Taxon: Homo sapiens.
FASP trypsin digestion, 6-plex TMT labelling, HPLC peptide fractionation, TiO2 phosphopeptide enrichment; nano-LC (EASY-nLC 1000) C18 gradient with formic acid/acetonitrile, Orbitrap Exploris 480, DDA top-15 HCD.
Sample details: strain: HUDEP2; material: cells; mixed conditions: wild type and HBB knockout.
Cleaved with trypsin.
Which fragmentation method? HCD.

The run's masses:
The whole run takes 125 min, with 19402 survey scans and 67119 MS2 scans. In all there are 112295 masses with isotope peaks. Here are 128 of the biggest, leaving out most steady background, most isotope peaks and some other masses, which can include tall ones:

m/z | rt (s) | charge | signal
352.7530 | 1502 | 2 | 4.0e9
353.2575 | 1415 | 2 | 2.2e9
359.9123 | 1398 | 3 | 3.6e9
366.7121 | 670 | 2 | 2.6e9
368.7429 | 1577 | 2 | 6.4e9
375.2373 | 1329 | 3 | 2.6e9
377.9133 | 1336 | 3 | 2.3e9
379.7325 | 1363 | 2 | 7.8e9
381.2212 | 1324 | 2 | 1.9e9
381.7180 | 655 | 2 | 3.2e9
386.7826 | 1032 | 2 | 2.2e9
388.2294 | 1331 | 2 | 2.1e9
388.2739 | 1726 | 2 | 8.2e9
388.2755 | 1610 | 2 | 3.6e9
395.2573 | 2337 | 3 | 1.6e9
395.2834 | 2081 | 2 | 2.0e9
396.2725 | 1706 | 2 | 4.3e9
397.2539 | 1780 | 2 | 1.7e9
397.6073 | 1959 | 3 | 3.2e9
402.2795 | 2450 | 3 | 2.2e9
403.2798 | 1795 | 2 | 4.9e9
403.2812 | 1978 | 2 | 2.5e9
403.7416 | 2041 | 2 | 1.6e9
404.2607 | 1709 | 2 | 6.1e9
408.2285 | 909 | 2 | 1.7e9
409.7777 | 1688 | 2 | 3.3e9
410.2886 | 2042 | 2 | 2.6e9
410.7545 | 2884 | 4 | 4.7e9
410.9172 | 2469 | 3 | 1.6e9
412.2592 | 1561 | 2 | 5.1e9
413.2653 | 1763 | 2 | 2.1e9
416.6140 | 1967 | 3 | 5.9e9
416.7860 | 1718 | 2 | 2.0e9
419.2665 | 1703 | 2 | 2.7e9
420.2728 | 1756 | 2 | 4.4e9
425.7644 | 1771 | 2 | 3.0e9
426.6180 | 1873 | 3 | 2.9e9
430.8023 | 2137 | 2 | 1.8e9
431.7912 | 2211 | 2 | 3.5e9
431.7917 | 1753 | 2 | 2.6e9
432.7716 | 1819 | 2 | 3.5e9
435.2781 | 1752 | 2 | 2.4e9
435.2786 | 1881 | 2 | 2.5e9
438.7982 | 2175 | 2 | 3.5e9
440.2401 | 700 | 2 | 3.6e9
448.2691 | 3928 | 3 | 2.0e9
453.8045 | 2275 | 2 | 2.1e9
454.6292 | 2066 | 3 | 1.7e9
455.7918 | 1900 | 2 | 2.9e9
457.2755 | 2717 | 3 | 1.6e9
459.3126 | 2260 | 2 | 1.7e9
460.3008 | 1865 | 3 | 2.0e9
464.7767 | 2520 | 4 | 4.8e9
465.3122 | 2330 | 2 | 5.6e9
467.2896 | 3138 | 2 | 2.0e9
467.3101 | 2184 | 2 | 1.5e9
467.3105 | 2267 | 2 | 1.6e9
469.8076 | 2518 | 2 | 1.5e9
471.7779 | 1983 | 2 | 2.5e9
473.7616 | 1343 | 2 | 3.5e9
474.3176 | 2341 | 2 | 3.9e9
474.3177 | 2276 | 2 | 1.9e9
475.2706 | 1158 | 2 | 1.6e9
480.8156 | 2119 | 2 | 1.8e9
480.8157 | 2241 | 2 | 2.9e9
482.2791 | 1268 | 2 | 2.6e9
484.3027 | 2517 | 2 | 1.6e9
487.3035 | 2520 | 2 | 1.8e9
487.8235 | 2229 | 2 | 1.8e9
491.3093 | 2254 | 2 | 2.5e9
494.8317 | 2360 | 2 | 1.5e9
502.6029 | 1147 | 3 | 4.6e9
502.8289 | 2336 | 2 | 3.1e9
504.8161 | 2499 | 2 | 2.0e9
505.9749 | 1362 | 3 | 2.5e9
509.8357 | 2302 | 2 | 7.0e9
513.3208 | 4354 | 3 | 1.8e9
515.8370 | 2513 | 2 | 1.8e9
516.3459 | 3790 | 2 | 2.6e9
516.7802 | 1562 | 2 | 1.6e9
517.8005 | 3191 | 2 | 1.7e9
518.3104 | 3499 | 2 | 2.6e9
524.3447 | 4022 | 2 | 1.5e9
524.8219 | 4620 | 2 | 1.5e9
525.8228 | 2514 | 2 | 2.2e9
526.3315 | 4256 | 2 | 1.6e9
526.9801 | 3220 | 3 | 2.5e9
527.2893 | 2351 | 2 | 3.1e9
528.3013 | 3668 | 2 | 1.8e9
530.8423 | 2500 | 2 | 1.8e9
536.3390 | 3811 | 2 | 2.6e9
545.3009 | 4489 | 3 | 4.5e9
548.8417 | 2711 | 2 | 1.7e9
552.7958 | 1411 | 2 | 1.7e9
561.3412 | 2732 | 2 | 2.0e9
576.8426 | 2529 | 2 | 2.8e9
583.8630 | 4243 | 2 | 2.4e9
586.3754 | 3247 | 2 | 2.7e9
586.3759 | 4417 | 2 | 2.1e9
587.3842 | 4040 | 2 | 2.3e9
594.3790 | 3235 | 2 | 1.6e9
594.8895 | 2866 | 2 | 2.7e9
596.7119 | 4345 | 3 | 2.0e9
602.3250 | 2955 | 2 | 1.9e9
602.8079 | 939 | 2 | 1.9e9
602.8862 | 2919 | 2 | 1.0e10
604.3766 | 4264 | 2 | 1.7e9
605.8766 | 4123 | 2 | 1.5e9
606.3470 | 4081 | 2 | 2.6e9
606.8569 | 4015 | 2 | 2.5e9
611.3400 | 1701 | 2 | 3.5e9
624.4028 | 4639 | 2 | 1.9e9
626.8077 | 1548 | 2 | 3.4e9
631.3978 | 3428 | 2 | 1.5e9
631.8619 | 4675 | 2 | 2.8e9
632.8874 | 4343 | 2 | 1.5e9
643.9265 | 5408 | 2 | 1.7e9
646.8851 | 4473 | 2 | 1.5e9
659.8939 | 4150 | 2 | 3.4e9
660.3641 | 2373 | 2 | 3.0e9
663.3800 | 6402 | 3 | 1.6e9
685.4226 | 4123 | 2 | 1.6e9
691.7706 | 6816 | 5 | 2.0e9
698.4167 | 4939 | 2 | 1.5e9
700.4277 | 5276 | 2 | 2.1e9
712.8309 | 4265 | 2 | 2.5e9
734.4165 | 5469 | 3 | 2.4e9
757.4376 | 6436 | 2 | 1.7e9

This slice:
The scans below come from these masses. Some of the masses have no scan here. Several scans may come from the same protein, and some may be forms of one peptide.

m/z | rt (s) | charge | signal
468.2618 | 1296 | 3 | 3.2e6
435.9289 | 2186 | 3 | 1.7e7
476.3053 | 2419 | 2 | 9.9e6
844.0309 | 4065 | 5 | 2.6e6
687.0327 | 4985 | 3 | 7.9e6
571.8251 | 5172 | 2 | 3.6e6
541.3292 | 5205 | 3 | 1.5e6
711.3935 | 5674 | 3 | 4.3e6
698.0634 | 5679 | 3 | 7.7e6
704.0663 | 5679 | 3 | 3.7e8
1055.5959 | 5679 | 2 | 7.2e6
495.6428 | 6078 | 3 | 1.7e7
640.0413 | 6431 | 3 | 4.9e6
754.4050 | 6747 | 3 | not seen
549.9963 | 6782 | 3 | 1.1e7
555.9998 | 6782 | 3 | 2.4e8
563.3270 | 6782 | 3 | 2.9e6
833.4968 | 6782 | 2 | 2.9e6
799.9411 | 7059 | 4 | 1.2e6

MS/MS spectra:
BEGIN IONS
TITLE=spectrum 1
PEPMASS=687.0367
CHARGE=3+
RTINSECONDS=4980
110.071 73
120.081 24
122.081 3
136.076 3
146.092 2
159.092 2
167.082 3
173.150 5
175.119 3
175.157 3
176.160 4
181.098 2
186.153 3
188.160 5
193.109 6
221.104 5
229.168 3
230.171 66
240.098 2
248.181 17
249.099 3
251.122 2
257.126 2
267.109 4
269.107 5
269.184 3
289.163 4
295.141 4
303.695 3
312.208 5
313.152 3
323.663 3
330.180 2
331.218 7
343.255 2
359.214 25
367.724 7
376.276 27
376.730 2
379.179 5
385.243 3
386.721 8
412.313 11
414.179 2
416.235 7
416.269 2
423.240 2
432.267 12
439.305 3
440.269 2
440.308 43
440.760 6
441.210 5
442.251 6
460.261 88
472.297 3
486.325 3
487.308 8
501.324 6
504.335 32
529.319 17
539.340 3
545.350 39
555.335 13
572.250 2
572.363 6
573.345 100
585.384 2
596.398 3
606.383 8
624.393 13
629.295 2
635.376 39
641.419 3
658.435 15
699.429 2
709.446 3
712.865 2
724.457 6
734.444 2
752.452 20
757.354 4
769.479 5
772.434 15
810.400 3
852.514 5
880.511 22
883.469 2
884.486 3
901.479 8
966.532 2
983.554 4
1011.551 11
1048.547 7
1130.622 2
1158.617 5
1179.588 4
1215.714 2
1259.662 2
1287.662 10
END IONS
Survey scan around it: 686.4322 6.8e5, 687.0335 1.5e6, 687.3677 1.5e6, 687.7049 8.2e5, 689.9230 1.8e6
Peak assignments: 376.276 [y1], 504.335 [y2], 635.376 [y3], 772.434 [y4], 386.721 [y4²⁺], 901.479 [y5], 1048.547 [y6], 1179.588 [y7], 810.400 [y11²⁺], 440.308 [b2], 624.393 [b4], 752.452 [b5], 880.511 [b6], 1011.551 [b7], 1158.617 [b8], 1287.662 [b9], 712.865 [b10²⁺], 486.325 [y2-H2O], 487.308 [y2-NH3], 883.469 [y5-H2O], 606.383 [b4-H2O], 734.444 [b5-H2O], 412.313 [a2], 596.398 [a4], 724.457 [a5], 852.514 [a6], 983.554 [a7], 1130.622 [a8], 1259.662 [a9], 295.141 [int PSQ-H2O], 313.152 [int PSQ], 414.179 [int FEH], 441.210 [int PSQQ], 572.250 [int PSQQM], 110.071 [immonium H], 120.081 [immonium F], 230.171 [whole tag]
Candidates, best first:
1. (+229.16)-PLPSQQMFEHMQK(+229.16), very strong, 99%
Protein: Protein disulfide-isomerase TMX3 (TMX3, Q96JJ7)

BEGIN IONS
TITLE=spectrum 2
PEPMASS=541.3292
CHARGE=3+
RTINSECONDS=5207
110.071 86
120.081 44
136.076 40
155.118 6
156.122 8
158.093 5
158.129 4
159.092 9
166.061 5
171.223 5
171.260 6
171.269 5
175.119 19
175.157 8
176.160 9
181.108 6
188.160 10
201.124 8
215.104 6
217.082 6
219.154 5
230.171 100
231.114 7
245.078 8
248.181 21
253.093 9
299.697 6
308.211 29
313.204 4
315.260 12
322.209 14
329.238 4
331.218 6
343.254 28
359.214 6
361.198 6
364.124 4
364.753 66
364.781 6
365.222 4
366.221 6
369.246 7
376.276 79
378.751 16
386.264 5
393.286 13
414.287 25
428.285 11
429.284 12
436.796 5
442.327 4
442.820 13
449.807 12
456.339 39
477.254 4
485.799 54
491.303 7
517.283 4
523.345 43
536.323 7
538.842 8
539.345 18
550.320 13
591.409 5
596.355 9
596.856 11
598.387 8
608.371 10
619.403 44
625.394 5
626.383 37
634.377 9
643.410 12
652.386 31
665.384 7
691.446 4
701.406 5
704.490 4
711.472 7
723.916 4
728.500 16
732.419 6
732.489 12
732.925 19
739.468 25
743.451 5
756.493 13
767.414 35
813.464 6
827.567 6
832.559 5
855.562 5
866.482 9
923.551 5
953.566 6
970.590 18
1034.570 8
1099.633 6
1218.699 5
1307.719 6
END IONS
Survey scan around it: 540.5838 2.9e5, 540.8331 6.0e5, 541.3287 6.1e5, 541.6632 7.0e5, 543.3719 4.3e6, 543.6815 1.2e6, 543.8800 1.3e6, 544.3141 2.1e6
Peak assignments: 376.276 [y1], 523.345 [y2], 652.386 [y3], 767.414 [y4], 866.482 [y5], 643.410 [b4], 322.209 [b4²⁺], 756.493 [b5], 378.751 [b5²⁺], 855.562 [b6], 428.285 [b6²⁺], 970.590 [b7], 485.799 [b7²⁺], 1099.633 [b8], 550.320 [b8²⁺], 634.377 [y3-H2O], 1218.699 [y9-H2O], 625.394 [b4-H2O], 626.383 [b4-NH3], 313.204 [b4-H2O²⁺], 739.468 [b5-NH3], 953.566 [b7-NH3], 728.500 [a5], 827.567 [a6], 120.081 [immonium F], 230.171 [whole tag]
Candidates, best first:
1. (+229.16)-RLGSLVDEFK(+229.16), very strong, 99%
Protein: X-ray repair cross-complementing protein 6 (XRCC6, P12956)

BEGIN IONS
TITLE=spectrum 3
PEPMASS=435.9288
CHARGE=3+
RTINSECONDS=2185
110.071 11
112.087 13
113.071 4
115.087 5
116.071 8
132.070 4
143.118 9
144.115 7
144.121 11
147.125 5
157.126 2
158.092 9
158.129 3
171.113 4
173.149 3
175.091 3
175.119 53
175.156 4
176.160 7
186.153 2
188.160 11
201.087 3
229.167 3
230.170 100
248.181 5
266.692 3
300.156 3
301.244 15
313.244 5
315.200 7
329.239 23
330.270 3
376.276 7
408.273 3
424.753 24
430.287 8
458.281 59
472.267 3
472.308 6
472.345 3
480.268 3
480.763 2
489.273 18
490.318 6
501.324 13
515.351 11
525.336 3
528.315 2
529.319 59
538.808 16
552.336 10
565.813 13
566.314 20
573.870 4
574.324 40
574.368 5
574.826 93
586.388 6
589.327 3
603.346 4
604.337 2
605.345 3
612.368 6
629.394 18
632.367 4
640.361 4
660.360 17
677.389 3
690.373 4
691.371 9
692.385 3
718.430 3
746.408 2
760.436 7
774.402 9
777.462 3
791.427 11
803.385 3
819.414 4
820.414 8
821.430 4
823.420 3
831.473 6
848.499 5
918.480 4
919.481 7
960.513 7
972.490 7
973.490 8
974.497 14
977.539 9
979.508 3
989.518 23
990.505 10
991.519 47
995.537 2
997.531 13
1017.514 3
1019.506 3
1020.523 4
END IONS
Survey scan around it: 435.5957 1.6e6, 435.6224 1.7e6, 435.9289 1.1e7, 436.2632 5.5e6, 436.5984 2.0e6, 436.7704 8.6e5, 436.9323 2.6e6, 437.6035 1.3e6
Peak assignments: 175.119 [y1], 266.692 [y2²⁺], 777.462 [y4], 848.499 [y5], 424.753 [y5²⁺], 977.539 [y6], 489.273 [y6²⁺], 329.239 [b1], 458.281 [b2], 529.319 [b3], 660.360 [b4], 774.402 [b5], 158.092 [y1-NH3], 515.351 [y2-NH3], 629.394 [y3-NH3], 315.200 [y3-NH3²⁺], 760.436 [y4-NH3], 831.473 [y5-NH3], 960.513 [y6-NH3], 480.268 [y6-H2O²⁺], 480.763 [y6-NH3²⁺], 301.244 [a1], 430.287 [a2], 501.324 [a3], 632.367 [a4], 746.408 [a5], 603.346 [int MNK(+229.16)], 112.087 [immonium R-NH3], 230.170 [whole tag]
Candidates, best first:
1. (+229.16)-VEAMNK(+229.16)R, very strong, 99%
Protein: X-ray repair cross-complementing protein 6 (XRCC6, P12956)

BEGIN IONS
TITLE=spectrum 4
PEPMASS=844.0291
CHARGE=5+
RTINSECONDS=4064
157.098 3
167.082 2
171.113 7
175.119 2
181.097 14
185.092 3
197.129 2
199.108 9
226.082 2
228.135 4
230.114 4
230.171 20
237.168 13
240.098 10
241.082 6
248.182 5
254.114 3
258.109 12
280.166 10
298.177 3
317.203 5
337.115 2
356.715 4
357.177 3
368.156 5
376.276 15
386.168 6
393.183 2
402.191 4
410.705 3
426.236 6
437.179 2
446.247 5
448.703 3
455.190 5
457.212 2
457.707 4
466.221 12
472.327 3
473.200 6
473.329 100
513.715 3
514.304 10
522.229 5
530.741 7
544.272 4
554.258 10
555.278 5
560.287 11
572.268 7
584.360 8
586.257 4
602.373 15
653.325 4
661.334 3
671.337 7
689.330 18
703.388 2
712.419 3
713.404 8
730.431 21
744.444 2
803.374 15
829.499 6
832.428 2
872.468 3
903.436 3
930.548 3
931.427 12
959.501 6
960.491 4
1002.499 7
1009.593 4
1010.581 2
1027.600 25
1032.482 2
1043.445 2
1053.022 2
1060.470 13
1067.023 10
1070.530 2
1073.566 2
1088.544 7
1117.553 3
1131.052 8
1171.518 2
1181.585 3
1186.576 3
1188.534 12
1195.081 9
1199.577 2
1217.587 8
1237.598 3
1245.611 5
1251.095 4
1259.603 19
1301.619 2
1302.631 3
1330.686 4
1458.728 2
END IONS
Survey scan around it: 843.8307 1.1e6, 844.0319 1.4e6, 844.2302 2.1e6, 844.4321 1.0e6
Peak assignments: 376.276 [y1], 473.329 [y2], 237.168 [y2²⁺], 602.373 [y3], 730.431 [y4], 829.499 [y5], 930.548 [y6], 1027.600 [y7], 514.304 [y7²⁺], 317.203 [b1], 446.247 [b2], 560.287 [b3], 689.330 [b4], 803.374 [b5], 931.427 [b6], 1060.470 [b7], 1188.534 [b8], 1301.619 [b9], 1002.499 [b13²⁺], 1067.023 [b14²⁺], 1131.052 [b15²⁺], 1195.081 [b16²⁺], 1259.603 [b17²⁺], 584.360 [y3-H2O], 712.419 [y4-H2O], 713.404 [y4-NH3], 356.715 [y4-H2O²⁺], 1009.593 [y7-H2O], 1010.581 [y7-NH3], 1043.445 [b7-NH3], 1171.518 [b8-NH3], 1186.576 [b16-NH3²⁺], 1251.095 [b17-NH3²⁺], 661.334 [a4], 903.436 [a6], 1032.482 [a7], 157.098 [int PS-CO], 167.082 [int PS-H2O], 171.113 [int PT-CO], 181.097 [int PT-H2O], 185.092 [int PS], 197.129 [int VP], 199.108 [int PT], 228.135 [int VQ], 230.114 [int QE-CO], 240.098 [int QE-H2O], 258.109 [int QE], 280.166 [int VPT-H2O], 298.177 [int VPT], 357.177 [int VQE], 368.156 [int QEQ-H2O], 386.168 [int QEQ], 426.236 [int PTVQ], 473.200 [int PSSGGS], 555.278 [int PTVQE], 703.388 [int EESK(+229.16)], 230.171 [whole tag], 1302.631 [b9 M+1]
Candidates, best first:
1. (+229.16)-SENENQEQIEESK(+229.16)EQQEPSSGGSVVPTVQEPK(+229.16) with an M+1 precursor, very strong, 99%
Protein: Protein disulfide-isomerase TMX3 (TMX3, Q96JJ7)

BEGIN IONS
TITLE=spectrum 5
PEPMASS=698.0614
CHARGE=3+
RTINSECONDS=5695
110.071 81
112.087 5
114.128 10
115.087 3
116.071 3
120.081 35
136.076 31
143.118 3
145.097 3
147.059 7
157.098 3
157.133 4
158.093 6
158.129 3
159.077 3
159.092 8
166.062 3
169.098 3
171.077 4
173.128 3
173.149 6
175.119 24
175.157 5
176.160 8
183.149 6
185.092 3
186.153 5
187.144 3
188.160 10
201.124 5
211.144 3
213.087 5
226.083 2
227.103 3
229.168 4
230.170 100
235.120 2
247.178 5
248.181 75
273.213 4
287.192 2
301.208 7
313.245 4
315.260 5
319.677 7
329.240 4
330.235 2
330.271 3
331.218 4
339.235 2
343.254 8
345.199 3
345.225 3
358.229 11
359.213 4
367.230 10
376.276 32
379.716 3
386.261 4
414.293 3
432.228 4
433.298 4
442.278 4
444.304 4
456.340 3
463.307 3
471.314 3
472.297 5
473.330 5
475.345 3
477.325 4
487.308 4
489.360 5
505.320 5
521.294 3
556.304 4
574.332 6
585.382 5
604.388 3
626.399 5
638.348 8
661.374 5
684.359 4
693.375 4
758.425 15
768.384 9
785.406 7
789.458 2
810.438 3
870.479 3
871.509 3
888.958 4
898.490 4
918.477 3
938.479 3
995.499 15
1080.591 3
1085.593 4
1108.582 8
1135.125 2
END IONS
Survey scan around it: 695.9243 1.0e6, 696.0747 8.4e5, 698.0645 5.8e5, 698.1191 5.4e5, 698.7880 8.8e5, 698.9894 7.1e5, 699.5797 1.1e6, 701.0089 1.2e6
Peak assignments: 376.276 [y1], 477.325 [y2], 661.374 [y4], 758.425 [y5], 379.716 [y5²⁺], 871.509 [y6], 331.218 [b1], 693.375 [b4], 938.479 [b7], 995.499 [b8], 1108.582 [b9], 1080.591 [a9], 120.081 [immonium F], 230.170 [whole tag]
Candidates, best first:
1. (+229.16)-TFNTSTGGLLLPSD(-18.01)TK(+229.16), weak, 45%
2. (+229.16)-TFNTSTGGLLLPS(-18.01)DTK(+229.16), very weak, 15%
3. (+229.16)-TFNTSTGGLLLPSDT(-18.01)K(+229.16), very weak, 15%
4. something unlisted, very weak, 25%
The doubt is over which residue is modified.
Protein: X-ray repair cross-complementing protein 6 (XRCC6, P12956), if the peptide is right

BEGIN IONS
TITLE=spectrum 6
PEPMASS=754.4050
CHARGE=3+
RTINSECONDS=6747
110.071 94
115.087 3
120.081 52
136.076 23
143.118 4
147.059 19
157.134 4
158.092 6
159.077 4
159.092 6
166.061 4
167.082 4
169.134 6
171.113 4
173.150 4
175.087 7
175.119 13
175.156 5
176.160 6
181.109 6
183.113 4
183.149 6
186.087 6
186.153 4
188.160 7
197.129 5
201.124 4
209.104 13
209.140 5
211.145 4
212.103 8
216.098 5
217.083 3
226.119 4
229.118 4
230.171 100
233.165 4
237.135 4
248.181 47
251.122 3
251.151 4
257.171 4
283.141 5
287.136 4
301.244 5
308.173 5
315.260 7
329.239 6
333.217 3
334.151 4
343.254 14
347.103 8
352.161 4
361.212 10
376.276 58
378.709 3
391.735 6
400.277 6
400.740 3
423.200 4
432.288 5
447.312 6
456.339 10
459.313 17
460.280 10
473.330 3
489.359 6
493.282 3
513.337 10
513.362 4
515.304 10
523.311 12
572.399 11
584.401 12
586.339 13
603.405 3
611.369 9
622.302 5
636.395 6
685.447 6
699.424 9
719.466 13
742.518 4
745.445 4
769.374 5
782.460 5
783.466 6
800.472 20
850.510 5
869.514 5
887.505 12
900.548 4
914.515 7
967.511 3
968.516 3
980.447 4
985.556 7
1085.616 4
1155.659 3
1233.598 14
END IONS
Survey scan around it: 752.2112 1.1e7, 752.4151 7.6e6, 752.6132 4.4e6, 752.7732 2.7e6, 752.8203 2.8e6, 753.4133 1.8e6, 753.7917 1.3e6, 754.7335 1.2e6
Peak assignments: 376.276 [y1], 523.311 [y2], 636.395 [y3], 783.466 [y4], 914.515 [y5], 343.254 [b1], 456.339 [b2], 513.362 [b3], 584.401 [b4], 685.447 [b5], 800.472 [b6], 887.505 [b7], 1233.598 [b10], 459.313 [y2-CH4SO], 572.399 [y3-CH4SO], 719.466 [y4-CH4SO], 850.510 [y5-CH4SO], 782.460 [b6-H2O], 315.260 [a1], 347.103 [int C[+71.0371]GD], 120.081 [immonium F], 230.171 [whole tag]
Candidates, best first:
1. [+229.1629]-IIGATDSC[+71.0371]GDLMFLM[+15.9949]K[+229.1629] with an M+1 precursor, strong, 90%
Protein: Chromobox protein homolog 5 (CBX5, P45973)

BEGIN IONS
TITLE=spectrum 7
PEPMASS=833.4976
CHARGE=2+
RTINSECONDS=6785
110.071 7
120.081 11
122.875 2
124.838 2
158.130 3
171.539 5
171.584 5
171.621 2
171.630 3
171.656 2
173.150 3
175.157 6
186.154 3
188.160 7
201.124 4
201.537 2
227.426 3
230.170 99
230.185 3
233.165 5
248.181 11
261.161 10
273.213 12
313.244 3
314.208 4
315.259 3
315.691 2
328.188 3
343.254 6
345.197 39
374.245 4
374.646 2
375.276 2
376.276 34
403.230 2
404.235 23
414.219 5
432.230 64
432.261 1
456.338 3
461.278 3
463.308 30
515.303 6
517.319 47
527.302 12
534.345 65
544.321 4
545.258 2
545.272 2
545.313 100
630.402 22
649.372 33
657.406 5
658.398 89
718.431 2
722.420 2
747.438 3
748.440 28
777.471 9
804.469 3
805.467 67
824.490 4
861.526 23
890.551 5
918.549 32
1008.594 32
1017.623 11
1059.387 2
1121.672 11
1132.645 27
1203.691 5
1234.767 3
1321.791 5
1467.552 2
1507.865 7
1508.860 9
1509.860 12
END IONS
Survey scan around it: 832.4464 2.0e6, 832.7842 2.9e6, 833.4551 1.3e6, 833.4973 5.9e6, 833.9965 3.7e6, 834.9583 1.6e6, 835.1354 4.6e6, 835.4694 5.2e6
Peak assignments: 376.276 [y1], 463.308 [y2], 534.345 [y3], 649.372 [y4], 748.440 [y5], 861.526 [y6], 1008.594 [y7], 1121.672 [y8], 1234.767 [y9], 1321.791 [y10], 345.197 [b1], 432.230 [b2], 545.313 [b3], 658.398 [b4], 805.467 [b5], 918.549 [b6], 1017.623 [b7], 1132.645 [b8], 1203.691 [b9], 414.219 [b2-H2O], 527.302 [b3-H2O], 404.235 [a2], 517.319 [a3], 630.402 [a4], 777.471 [a5], 890.551 [a6], 824.490 [p-H2O²⁺], 201.124 [int SL], 233.165 [int IF-CO], 261.161 [int IF], 314.208 [int SLI], 328.188 [int LVD], 374.245 [int LIF], 461.278 [int SLIF], 120.081 [immonium F], 230.170 [whole tag]
Candidates, best first:
1. (+229.16)-DSLIFLVDASK(+229.16), very strong, 99%
Protein: X-ray repair cross-complementing protein 6 (XRCC6, P12956)

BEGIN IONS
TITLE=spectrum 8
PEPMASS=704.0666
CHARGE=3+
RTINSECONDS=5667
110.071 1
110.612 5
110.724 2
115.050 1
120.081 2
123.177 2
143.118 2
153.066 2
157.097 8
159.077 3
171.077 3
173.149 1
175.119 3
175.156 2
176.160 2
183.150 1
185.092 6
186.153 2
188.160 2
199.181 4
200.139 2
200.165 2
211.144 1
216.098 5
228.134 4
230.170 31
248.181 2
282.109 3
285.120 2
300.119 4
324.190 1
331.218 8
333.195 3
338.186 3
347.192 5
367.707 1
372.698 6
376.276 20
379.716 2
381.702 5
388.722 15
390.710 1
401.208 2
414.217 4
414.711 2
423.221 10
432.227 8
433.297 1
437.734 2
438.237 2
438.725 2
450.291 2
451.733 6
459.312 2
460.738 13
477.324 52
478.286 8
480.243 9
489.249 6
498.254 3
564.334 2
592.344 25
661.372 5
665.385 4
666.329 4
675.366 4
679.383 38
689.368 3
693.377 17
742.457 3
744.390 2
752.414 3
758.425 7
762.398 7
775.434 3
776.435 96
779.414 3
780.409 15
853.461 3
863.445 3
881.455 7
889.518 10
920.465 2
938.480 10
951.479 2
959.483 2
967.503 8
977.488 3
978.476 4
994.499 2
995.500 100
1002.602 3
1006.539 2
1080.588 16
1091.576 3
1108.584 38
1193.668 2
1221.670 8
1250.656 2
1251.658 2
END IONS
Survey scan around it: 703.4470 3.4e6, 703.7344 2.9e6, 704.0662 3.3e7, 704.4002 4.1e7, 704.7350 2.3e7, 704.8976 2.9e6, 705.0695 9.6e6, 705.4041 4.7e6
Peak assignments: 376.276 [y1], 477.324 [y2], 679.383 [y4], 776.435 [y5], 388.722 [y5²⁺], 889.518 [y6], 1002.602 [y7], 331.218 [b1], 478.286 [b2], 693.377 [b4], 780.409 [b5], 881.455 [b6], 938.480 [b7], 995.500 [b8], 1108.584 [b9], 1221.670 [b10], 459.312 [y2-H2O], 661.372 [y4-H2O], 758.425 [y5-H2O], 379.716 [y5-H2O²⁺], 675.366 [b4-H2O], 762.398 [b5-H2O], 863.445 [b6-H2O], 920.465 [b7-H2O], 977.488 [b8-H2O], 978.476 [b8-NH3], 450.291 [a2], 564.334 [a3], 665.385 [a4], 752.414 [a5], 853.461 [a6], 967.503 [a8], 1080.588 [a9], 1193.668 [a10], 115.050 [int GG], 157.097 [int PS-CO], 159.077 [int TG], 183.150 [int LP-CO], 185.092 [int PS], 211.144 [int LP], 216.098 [int NT], 228.134 [int GGL], 282.109 [int PSD-H2O], 300.119 [int PSD], 120.081 [immonium F], 230.170 [whole tag]
Candidates, best first:
1. (+229.16)-TFNTSTGGLLLPSDTK(+229.16), very strong, 99%
Protein: X-ray repair cross-complementing protein 6 (XRCC6, P12956)

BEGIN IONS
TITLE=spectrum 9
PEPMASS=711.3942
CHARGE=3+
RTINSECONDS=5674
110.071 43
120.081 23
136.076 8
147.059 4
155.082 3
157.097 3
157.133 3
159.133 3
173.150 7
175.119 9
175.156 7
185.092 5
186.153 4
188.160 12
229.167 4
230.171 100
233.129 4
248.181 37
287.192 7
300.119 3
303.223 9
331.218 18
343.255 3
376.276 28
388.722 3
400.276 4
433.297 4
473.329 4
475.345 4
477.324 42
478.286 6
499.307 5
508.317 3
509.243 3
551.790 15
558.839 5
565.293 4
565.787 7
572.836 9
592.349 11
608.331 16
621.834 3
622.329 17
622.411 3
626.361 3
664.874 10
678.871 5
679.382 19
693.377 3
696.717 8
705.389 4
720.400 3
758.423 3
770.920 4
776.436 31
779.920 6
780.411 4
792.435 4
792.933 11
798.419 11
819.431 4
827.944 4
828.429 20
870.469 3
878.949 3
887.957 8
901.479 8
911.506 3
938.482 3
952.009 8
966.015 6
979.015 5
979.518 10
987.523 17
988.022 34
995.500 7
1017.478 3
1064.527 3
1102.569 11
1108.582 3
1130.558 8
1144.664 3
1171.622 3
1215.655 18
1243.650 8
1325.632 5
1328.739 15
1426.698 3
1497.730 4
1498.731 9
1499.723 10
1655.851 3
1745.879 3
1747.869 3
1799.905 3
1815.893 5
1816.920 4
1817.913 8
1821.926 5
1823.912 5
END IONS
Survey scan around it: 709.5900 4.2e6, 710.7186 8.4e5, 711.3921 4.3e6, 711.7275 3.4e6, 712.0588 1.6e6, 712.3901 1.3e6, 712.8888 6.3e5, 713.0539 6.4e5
Peak assignments: none made
Candidates, best first: unidentified

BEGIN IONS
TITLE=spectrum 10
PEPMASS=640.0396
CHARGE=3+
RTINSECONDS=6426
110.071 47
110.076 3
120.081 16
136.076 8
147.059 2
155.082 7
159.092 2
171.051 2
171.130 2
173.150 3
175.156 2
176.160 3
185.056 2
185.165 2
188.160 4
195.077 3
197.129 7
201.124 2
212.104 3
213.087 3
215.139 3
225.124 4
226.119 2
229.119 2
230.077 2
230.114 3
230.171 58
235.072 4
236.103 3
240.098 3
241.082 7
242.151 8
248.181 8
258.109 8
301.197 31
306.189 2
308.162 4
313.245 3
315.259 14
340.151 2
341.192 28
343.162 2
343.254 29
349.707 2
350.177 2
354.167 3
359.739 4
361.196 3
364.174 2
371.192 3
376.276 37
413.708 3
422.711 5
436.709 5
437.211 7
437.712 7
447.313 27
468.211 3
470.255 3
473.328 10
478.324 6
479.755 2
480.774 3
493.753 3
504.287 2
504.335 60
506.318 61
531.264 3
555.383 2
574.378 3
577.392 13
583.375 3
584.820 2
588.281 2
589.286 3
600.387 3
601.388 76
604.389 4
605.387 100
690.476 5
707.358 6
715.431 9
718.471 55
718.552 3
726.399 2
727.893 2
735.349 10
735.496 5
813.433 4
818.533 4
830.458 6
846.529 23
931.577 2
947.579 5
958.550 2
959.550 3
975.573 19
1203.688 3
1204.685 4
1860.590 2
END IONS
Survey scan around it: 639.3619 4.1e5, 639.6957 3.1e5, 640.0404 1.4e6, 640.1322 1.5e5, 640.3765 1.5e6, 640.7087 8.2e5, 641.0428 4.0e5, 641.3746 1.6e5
Peak assignments: 376.276 [y1], 447.313 [y2], 504.335 [y3], 601.388 [y4], 301.197 [y4²⁺], 715.431 [y5], 830.458 [y6], 343.254 [b1], 506.318 [b2], 605.387 [b3], 718.471 [b4], 846.529 [b5], 975.573 [b6], 1203.688 [b8], 583.375 [y4-H2O], 349.707 [y5-NH3²⁺], 813.433 [y6-NH3], 958.550 [b6-NH3], 315.259 [a1], 478.324 [a2], 577.392 [a3], 690.476 [a4], 818.533 [a5], 947.579 [a6], 155.082 [int PG], 201.124 [int LD-CO], 212.104 [int NP], 226.119 [int PGA], 229.119 [int LD], 230.077 [int DN], 230.114 [int QE-CO], 240.098 [int QE-H2O], 242.151 [int LQ], 258.109 [int QE], 343.162 [int LDN], 371.192 [int LQE], 136.076 [immonium Y], 230.171 [whole tag], 959.550 [b6-NH3 M+1], 1204.685 [b8 M+1]
Candidates, best first:
1. (+229.16)-IYVLQELDNPGAK(+229.16), very strong, 99%
Protein: X-ray repair cross-complementing protein 6 (XRCC6, P12956)

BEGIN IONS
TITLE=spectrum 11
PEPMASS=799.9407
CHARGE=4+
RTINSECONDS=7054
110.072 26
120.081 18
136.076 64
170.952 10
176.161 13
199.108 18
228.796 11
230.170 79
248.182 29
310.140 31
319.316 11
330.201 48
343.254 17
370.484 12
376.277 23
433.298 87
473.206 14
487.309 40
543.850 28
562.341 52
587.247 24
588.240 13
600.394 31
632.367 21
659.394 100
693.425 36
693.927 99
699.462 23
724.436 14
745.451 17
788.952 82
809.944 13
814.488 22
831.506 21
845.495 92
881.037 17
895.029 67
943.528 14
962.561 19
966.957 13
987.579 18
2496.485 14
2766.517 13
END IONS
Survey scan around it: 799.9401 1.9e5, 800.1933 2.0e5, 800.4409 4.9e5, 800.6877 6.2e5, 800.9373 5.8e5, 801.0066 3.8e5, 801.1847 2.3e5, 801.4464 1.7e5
Peak assignments: 376.277 [y1], 433.298 [y2], 562.341 [y3], 659.394 [y4], 330.201 [y4²⁺], 343.254 [b1], 487.309 [b3], 600.394 [b4], 699.462 [b5], 814.488 [b6], 943.528 [b7], 724.436 [b9²⁺], 788.952 [b10²⁺], 845.495 [b11²⁺], 895.029 [b12²⁺], 310.140 [int PPD], 473.206 [int YPPD], 587.247 [int PPDYN], 120.081 [immonium F], 136.076 [immonium Y], 230.170 [whole tag]
Candidates, best first:
1. (+229.16)-LGSLVDEFK(+229.16)ELVYPPDYNPEGK(+229.16), very strong, 99%
Protein: X-ray repair cross-complementing protein 6 (XRCC6, P12956)

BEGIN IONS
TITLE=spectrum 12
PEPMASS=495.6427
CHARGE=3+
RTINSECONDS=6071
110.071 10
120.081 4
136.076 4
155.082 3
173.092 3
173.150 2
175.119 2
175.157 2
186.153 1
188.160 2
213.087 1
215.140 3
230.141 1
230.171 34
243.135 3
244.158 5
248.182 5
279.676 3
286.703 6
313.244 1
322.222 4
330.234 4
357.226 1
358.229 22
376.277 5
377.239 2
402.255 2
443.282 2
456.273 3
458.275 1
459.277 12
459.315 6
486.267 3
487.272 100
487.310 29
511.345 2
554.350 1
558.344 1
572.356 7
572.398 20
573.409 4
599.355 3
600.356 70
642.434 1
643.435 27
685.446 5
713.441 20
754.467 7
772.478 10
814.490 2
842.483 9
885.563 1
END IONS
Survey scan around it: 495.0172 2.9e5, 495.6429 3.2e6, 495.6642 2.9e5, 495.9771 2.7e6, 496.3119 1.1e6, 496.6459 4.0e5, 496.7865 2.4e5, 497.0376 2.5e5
Peak assignments: 376.277 [y1], 459.315 [y2], 572.398 [y3], 286.703 [y3²⁺], 643.435 [y4], 322.222 [y4²⁺], 772.478 [y5], 885.563 [y6], 443.282 [y6²⁺], 358.229 [b1], 487.272 [b2], 600.356 [b3], 713.441 [b4], 842.483 [b5], 754.467 [y5-H2O], 330.234 [a1], 459.277 [a2], 685.446 [a4], 814.490 [a5], 215.140 [int EL-CO], 243.135 [int EL], 230.171 [whole tag]
Candidates, best first:
1. (+229.16)-QELLEALT(-18.01)K(+229.16), strong, 90%
Protein: X-ray repair cross-complementing protein 6 (XRCC6, P12956)

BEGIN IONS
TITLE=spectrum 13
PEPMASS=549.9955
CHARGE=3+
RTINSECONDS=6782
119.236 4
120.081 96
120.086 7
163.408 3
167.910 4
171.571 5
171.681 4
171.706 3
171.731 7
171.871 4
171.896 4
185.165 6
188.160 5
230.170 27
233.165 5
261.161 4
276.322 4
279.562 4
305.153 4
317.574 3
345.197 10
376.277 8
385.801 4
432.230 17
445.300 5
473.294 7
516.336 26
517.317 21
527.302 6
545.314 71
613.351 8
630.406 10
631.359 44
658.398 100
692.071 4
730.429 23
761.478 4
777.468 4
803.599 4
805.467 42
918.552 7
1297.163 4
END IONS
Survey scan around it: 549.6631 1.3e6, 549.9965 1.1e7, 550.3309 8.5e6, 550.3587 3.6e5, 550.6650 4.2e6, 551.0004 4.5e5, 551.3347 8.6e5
Compared with scan 7, the neutral mass is about 18.02 Da lighter. The peaks in common include scan 7's b1, b2, b3, b4, b5, b6 and y1. Moved by the same mass: that scan's y2 to 445.300, y3 to 516.336, y4 to 631.359, y5 to 730.429.
Peak assignments: 376.277 [y1], 445.300 [y2], 516.336 [y3], 631.359 [y4], 730.429 [y5], 345.197 [b1], 432.230 [b2], 545.314 [b3], 658.398 [b4], 805.467 [b5], 918.552 [b6], 613.351 [y4-H2O], 527.302 [b3-H2O], 517.317 [a3], 630.406 [a4], 777.468 [a5], 233.165 [int IF-CO], 261.161 [int IF], 120.081 [immonium F], 230.170 [whole tag]
Candidates, best first:
1. (+229.16)-DSLIFLVDAS(-18.01)K(+229.16), strong, 90%
Protein: X-ray repair cross-complementing protein 6 (XRCC6, P12956)

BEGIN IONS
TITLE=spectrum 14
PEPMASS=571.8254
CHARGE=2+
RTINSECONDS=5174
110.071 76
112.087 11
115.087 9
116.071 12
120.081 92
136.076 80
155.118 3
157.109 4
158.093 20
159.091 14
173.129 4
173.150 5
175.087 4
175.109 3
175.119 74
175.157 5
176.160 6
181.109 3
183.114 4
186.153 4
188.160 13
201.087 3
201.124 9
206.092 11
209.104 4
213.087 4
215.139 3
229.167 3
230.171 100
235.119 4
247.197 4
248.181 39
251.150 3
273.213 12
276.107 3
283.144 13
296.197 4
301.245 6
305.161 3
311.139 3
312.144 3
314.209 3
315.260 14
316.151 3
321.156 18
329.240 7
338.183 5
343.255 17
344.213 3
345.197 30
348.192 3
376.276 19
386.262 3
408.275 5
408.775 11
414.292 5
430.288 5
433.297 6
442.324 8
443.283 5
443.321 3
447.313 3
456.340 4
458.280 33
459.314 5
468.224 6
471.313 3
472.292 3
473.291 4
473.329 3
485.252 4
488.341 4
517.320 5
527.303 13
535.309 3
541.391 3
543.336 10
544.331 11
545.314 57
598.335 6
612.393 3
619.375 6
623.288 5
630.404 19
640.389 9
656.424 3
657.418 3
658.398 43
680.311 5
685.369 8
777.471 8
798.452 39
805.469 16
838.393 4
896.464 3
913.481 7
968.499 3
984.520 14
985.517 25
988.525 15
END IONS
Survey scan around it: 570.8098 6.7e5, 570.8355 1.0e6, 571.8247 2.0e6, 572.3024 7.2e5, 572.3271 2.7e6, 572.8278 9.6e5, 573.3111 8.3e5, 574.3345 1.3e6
Peak assignments: 175.119 [y1], 338.183 [y2], 485.252 [y3], 598.335 [y4], 685.369 [y5], 798.452 [y6], 345.197 [b1], 458.280 [b2], 545.314 [b3], 658.398 [b4], 805.469 [b5], 157.109 [y1-H2O], 158.093 [y1-NH3], 321.156 [y2-NH3], 468.224 [y3-NH3], 527.303 [b3-H2O], 640.389 [b4-H2O], 430.288 [a2], 517.320 [a3], 630.404 [a4], 777.471 [a5], 173.129 [int IS-CO], 183.114 [int IS-H2O], 201.124 [int IS], 283.144 [int FY-CO], 296.197 [int ISL-H2O], 311.139 [int FY], 314.209 [int ISL], 348.192 [int SLF], 112.087 [immonium R-NH3], 120.081 [immonium F], 136.076 [immonium Y], 230.171 [whole tag]
Candidates, best first:
1. (+229.16)-DISLFYR, very strong, 99%
Protein: X-ray repair cross-complementing protein 6 (XRCC6, P12956)

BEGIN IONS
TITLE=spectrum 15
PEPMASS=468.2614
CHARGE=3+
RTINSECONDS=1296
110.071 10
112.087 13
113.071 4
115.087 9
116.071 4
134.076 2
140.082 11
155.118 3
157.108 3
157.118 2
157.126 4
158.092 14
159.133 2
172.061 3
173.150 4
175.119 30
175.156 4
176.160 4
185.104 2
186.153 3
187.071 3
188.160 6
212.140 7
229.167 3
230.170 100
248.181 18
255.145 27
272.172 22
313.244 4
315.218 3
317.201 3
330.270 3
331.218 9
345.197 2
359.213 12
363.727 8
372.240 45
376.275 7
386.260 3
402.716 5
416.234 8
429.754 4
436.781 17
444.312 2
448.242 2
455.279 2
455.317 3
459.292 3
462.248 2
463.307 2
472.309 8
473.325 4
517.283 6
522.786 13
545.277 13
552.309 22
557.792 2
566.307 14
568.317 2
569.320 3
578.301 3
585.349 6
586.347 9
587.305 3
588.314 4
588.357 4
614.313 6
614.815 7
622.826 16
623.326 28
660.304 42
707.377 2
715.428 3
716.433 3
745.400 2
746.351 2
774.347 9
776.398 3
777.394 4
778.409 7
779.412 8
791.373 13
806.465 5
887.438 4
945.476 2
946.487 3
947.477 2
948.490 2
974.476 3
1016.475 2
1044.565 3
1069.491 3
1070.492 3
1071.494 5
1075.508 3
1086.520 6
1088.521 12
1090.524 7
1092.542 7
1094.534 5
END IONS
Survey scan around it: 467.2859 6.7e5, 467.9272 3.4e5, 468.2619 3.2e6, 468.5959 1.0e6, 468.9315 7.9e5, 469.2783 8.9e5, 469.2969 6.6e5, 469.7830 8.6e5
Peak assignments: 175.119 [y1], 272.172 [y2], 315.218 [y3²⁺], 372.240 [y4²⁺], 429.754 [y5²⁺], 1044.565 [y7], 522.786 [y7²⁺], 359.213 [b1], 416.234 [b2], 545.277 [b3], 660.304 [b4], 774.347 [b5], 566.307 [b6²⁺], 157.108 [y1-H2O], 158.092 [y1-NH3], 255.145 [y2-NH3], 363.727 [y4-NH3²⁺], 557.792 [b6-NH3²⁺], 331.218 [a1], 517.283 [a3], 746.351 [a5], 112.087 [immonium R-NH3], 230.170 [whole tag]
Candidates, best first:
1. (+229.16)-EGEN(+0.98)NK(+229.16)PR, very strong, 99%
Protein: Chromobox protein homolog 5 (CBX5, P45973)

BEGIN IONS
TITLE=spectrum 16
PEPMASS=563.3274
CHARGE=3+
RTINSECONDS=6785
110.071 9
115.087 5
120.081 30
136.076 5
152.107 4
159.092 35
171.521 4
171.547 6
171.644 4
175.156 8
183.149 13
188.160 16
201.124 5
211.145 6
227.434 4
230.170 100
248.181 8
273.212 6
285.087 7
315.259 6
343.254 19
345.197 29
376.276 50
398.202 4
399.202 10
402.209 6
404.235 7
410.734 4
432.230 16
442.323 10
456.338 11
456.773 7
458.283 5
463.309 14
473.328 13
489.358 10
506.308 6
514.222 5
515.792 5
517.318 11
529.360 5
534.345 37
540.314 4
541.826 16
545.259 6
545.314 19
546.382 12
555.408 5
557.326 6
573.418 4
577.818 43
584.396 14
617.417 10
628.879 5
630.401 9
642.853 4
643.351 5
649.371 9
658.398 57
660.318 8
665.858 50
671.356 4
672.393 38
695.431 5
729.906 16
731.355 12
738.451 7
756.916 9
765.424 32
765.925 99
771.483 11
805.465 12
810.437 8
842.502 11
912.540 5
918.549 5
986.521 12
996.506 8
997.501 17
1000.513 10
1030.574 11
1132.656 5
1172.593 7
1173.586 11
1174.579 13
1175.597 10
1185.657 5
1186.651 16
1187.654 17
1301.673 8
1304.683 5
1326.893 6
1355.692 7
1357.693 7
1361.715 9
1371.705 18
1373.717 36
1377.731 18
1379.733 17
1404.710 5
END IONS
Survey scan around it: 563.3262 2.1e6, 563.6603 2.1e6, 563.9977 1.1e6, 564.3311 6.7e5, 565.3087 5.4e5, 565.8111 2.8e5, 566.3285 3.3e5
Compared with scan 7, this peptide measures about 21.98 Da heavier. Recurring here: scan 7's b2, b3, b4, b5, b6, y1, y2 and y3. Moved by the same mass: scan 7's y4 to 671.356, y7 to 1030.574.
Peak assignments: 376.276 [y1], 463.309 [y2], 534.345 [y3], 671.356 [y4], 1030.574 [y7], 515.792 [y7²⁺], 628.879 [y9²⁺], 672.393 [y10²⁺], 345.197 [b1], 432.230 [b2], 545.314 [b3], 658.398 [b4], 805.465 [b5], 918.549 [b6], 404.235 [a2], 517.318 [a3], 630.401 [a4], 557.326 [p-H2O³⁺], 120.081 [immonium F], 230.170 [whole tag]
Candidates, best first:
1. (+229.16)-DSLIFLVDASK(+229.16) plus a sodium ion in place of a proton (+21.982 Da), site not determined, strong, 90%
Protein: X-ray repair cross-complementing protein 6 (XRCC6, P12956)

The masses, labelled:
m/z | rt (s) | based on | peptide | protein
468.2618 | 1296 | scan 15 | (+229.16)-EGEN(+0.98)NK(+229.16)PR | CBX5
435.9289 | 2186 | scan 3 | (+229.16)-VEAMNK(+229.16)R | XRCC6
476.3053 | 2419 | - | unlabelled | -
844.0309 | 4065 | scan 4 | (+229.16)-SENENQEQIEESK(+229.16)EQQEPSSGGSVVPTVQEPK(+229.16) with an M+1 precursor | TMX3
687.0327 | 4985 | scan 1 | (+229.16)-PLPSQQMFEHMQK(+229.16) | TMX3
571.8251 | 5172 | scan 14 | (+229.16)-DISLFYR | XRCC6
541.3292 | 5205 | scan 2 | (+229.16)-RLGSLVDEFK(+229.16) | XRCC6
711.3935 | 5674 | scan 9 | unlabelled | -
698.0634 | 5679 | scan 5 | (+229.16)-TFNTSTGGLLLPSD(-18.01)TK(+229.16) (only a guess) | XRCC6, if the peptide is right
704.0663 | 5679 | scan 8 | (+229.16)-TFNTSTGGLLLPSDTK(+229.16) | XRCC6
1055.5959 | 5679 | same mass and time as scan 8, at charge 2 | (+229.16)-TFNTSTGGLLLPSDTK(+229.16) | XRCC6
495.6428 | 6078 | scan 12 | (+229.16)-QELLEALT(-18.01)K(+229.16) | XRCC6
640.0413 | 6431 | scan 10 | (+229.16)-IYVLQELDNPGAK(+229.16) | XRCC6
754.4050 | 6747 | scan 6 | [+229.1629]-IIGATDSC[+71.0371]GDLMFLM[+15.9949]K[+229.1629] with an M+1 precursor | CBX5
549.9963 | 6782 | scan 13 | (+229.16)-DSLIFLVDAS(-18.01)K(+229.16) | XRCC6
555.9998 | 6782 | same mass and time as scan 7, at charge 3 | (+229.16)-DSLIFLVDASK(+229.16) | XRCC6
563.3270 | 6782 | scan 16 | (+229.16)-DSLIFLVDASK(+229.16) with a sodium ion in place of a proton (+21.982 Da) (unlocalised) | XRCC6
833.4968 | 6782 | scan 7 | (+229.16)-DSLIFLVDASK(+229.16) | XRCC6
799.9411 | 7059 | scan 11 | (+229.16)-LGSLVDEFK(+229.16)ELVYPPDYNPEGK(+229.16) | XRCC6

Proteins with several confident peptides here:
- Scans 1 and 4: 2 peptides of Protein disulfide-isomerase TMX3 (TMX3, Q96JJ7). These scans cover residues 136-148 and 415-446 of its 454 residues.
- Scans 2, 3, 7, 8, 10, 11, 12, 13, 14 and 16: 8 peptides of X-ray repair cross-complementing protein 6 (XRCC6, P12956). These scans cover residues 36-46, 102-114, 212-218, 302-317, 511-539 and 597-605 of its 609 residues. Scan 5 may belong here too.
- Scans 6 and 15: 2 peptides of Chromobox protein homolog 5 (CBX5, P45973). These scans cover residues 75-82 and 126-141 of its 191 residues.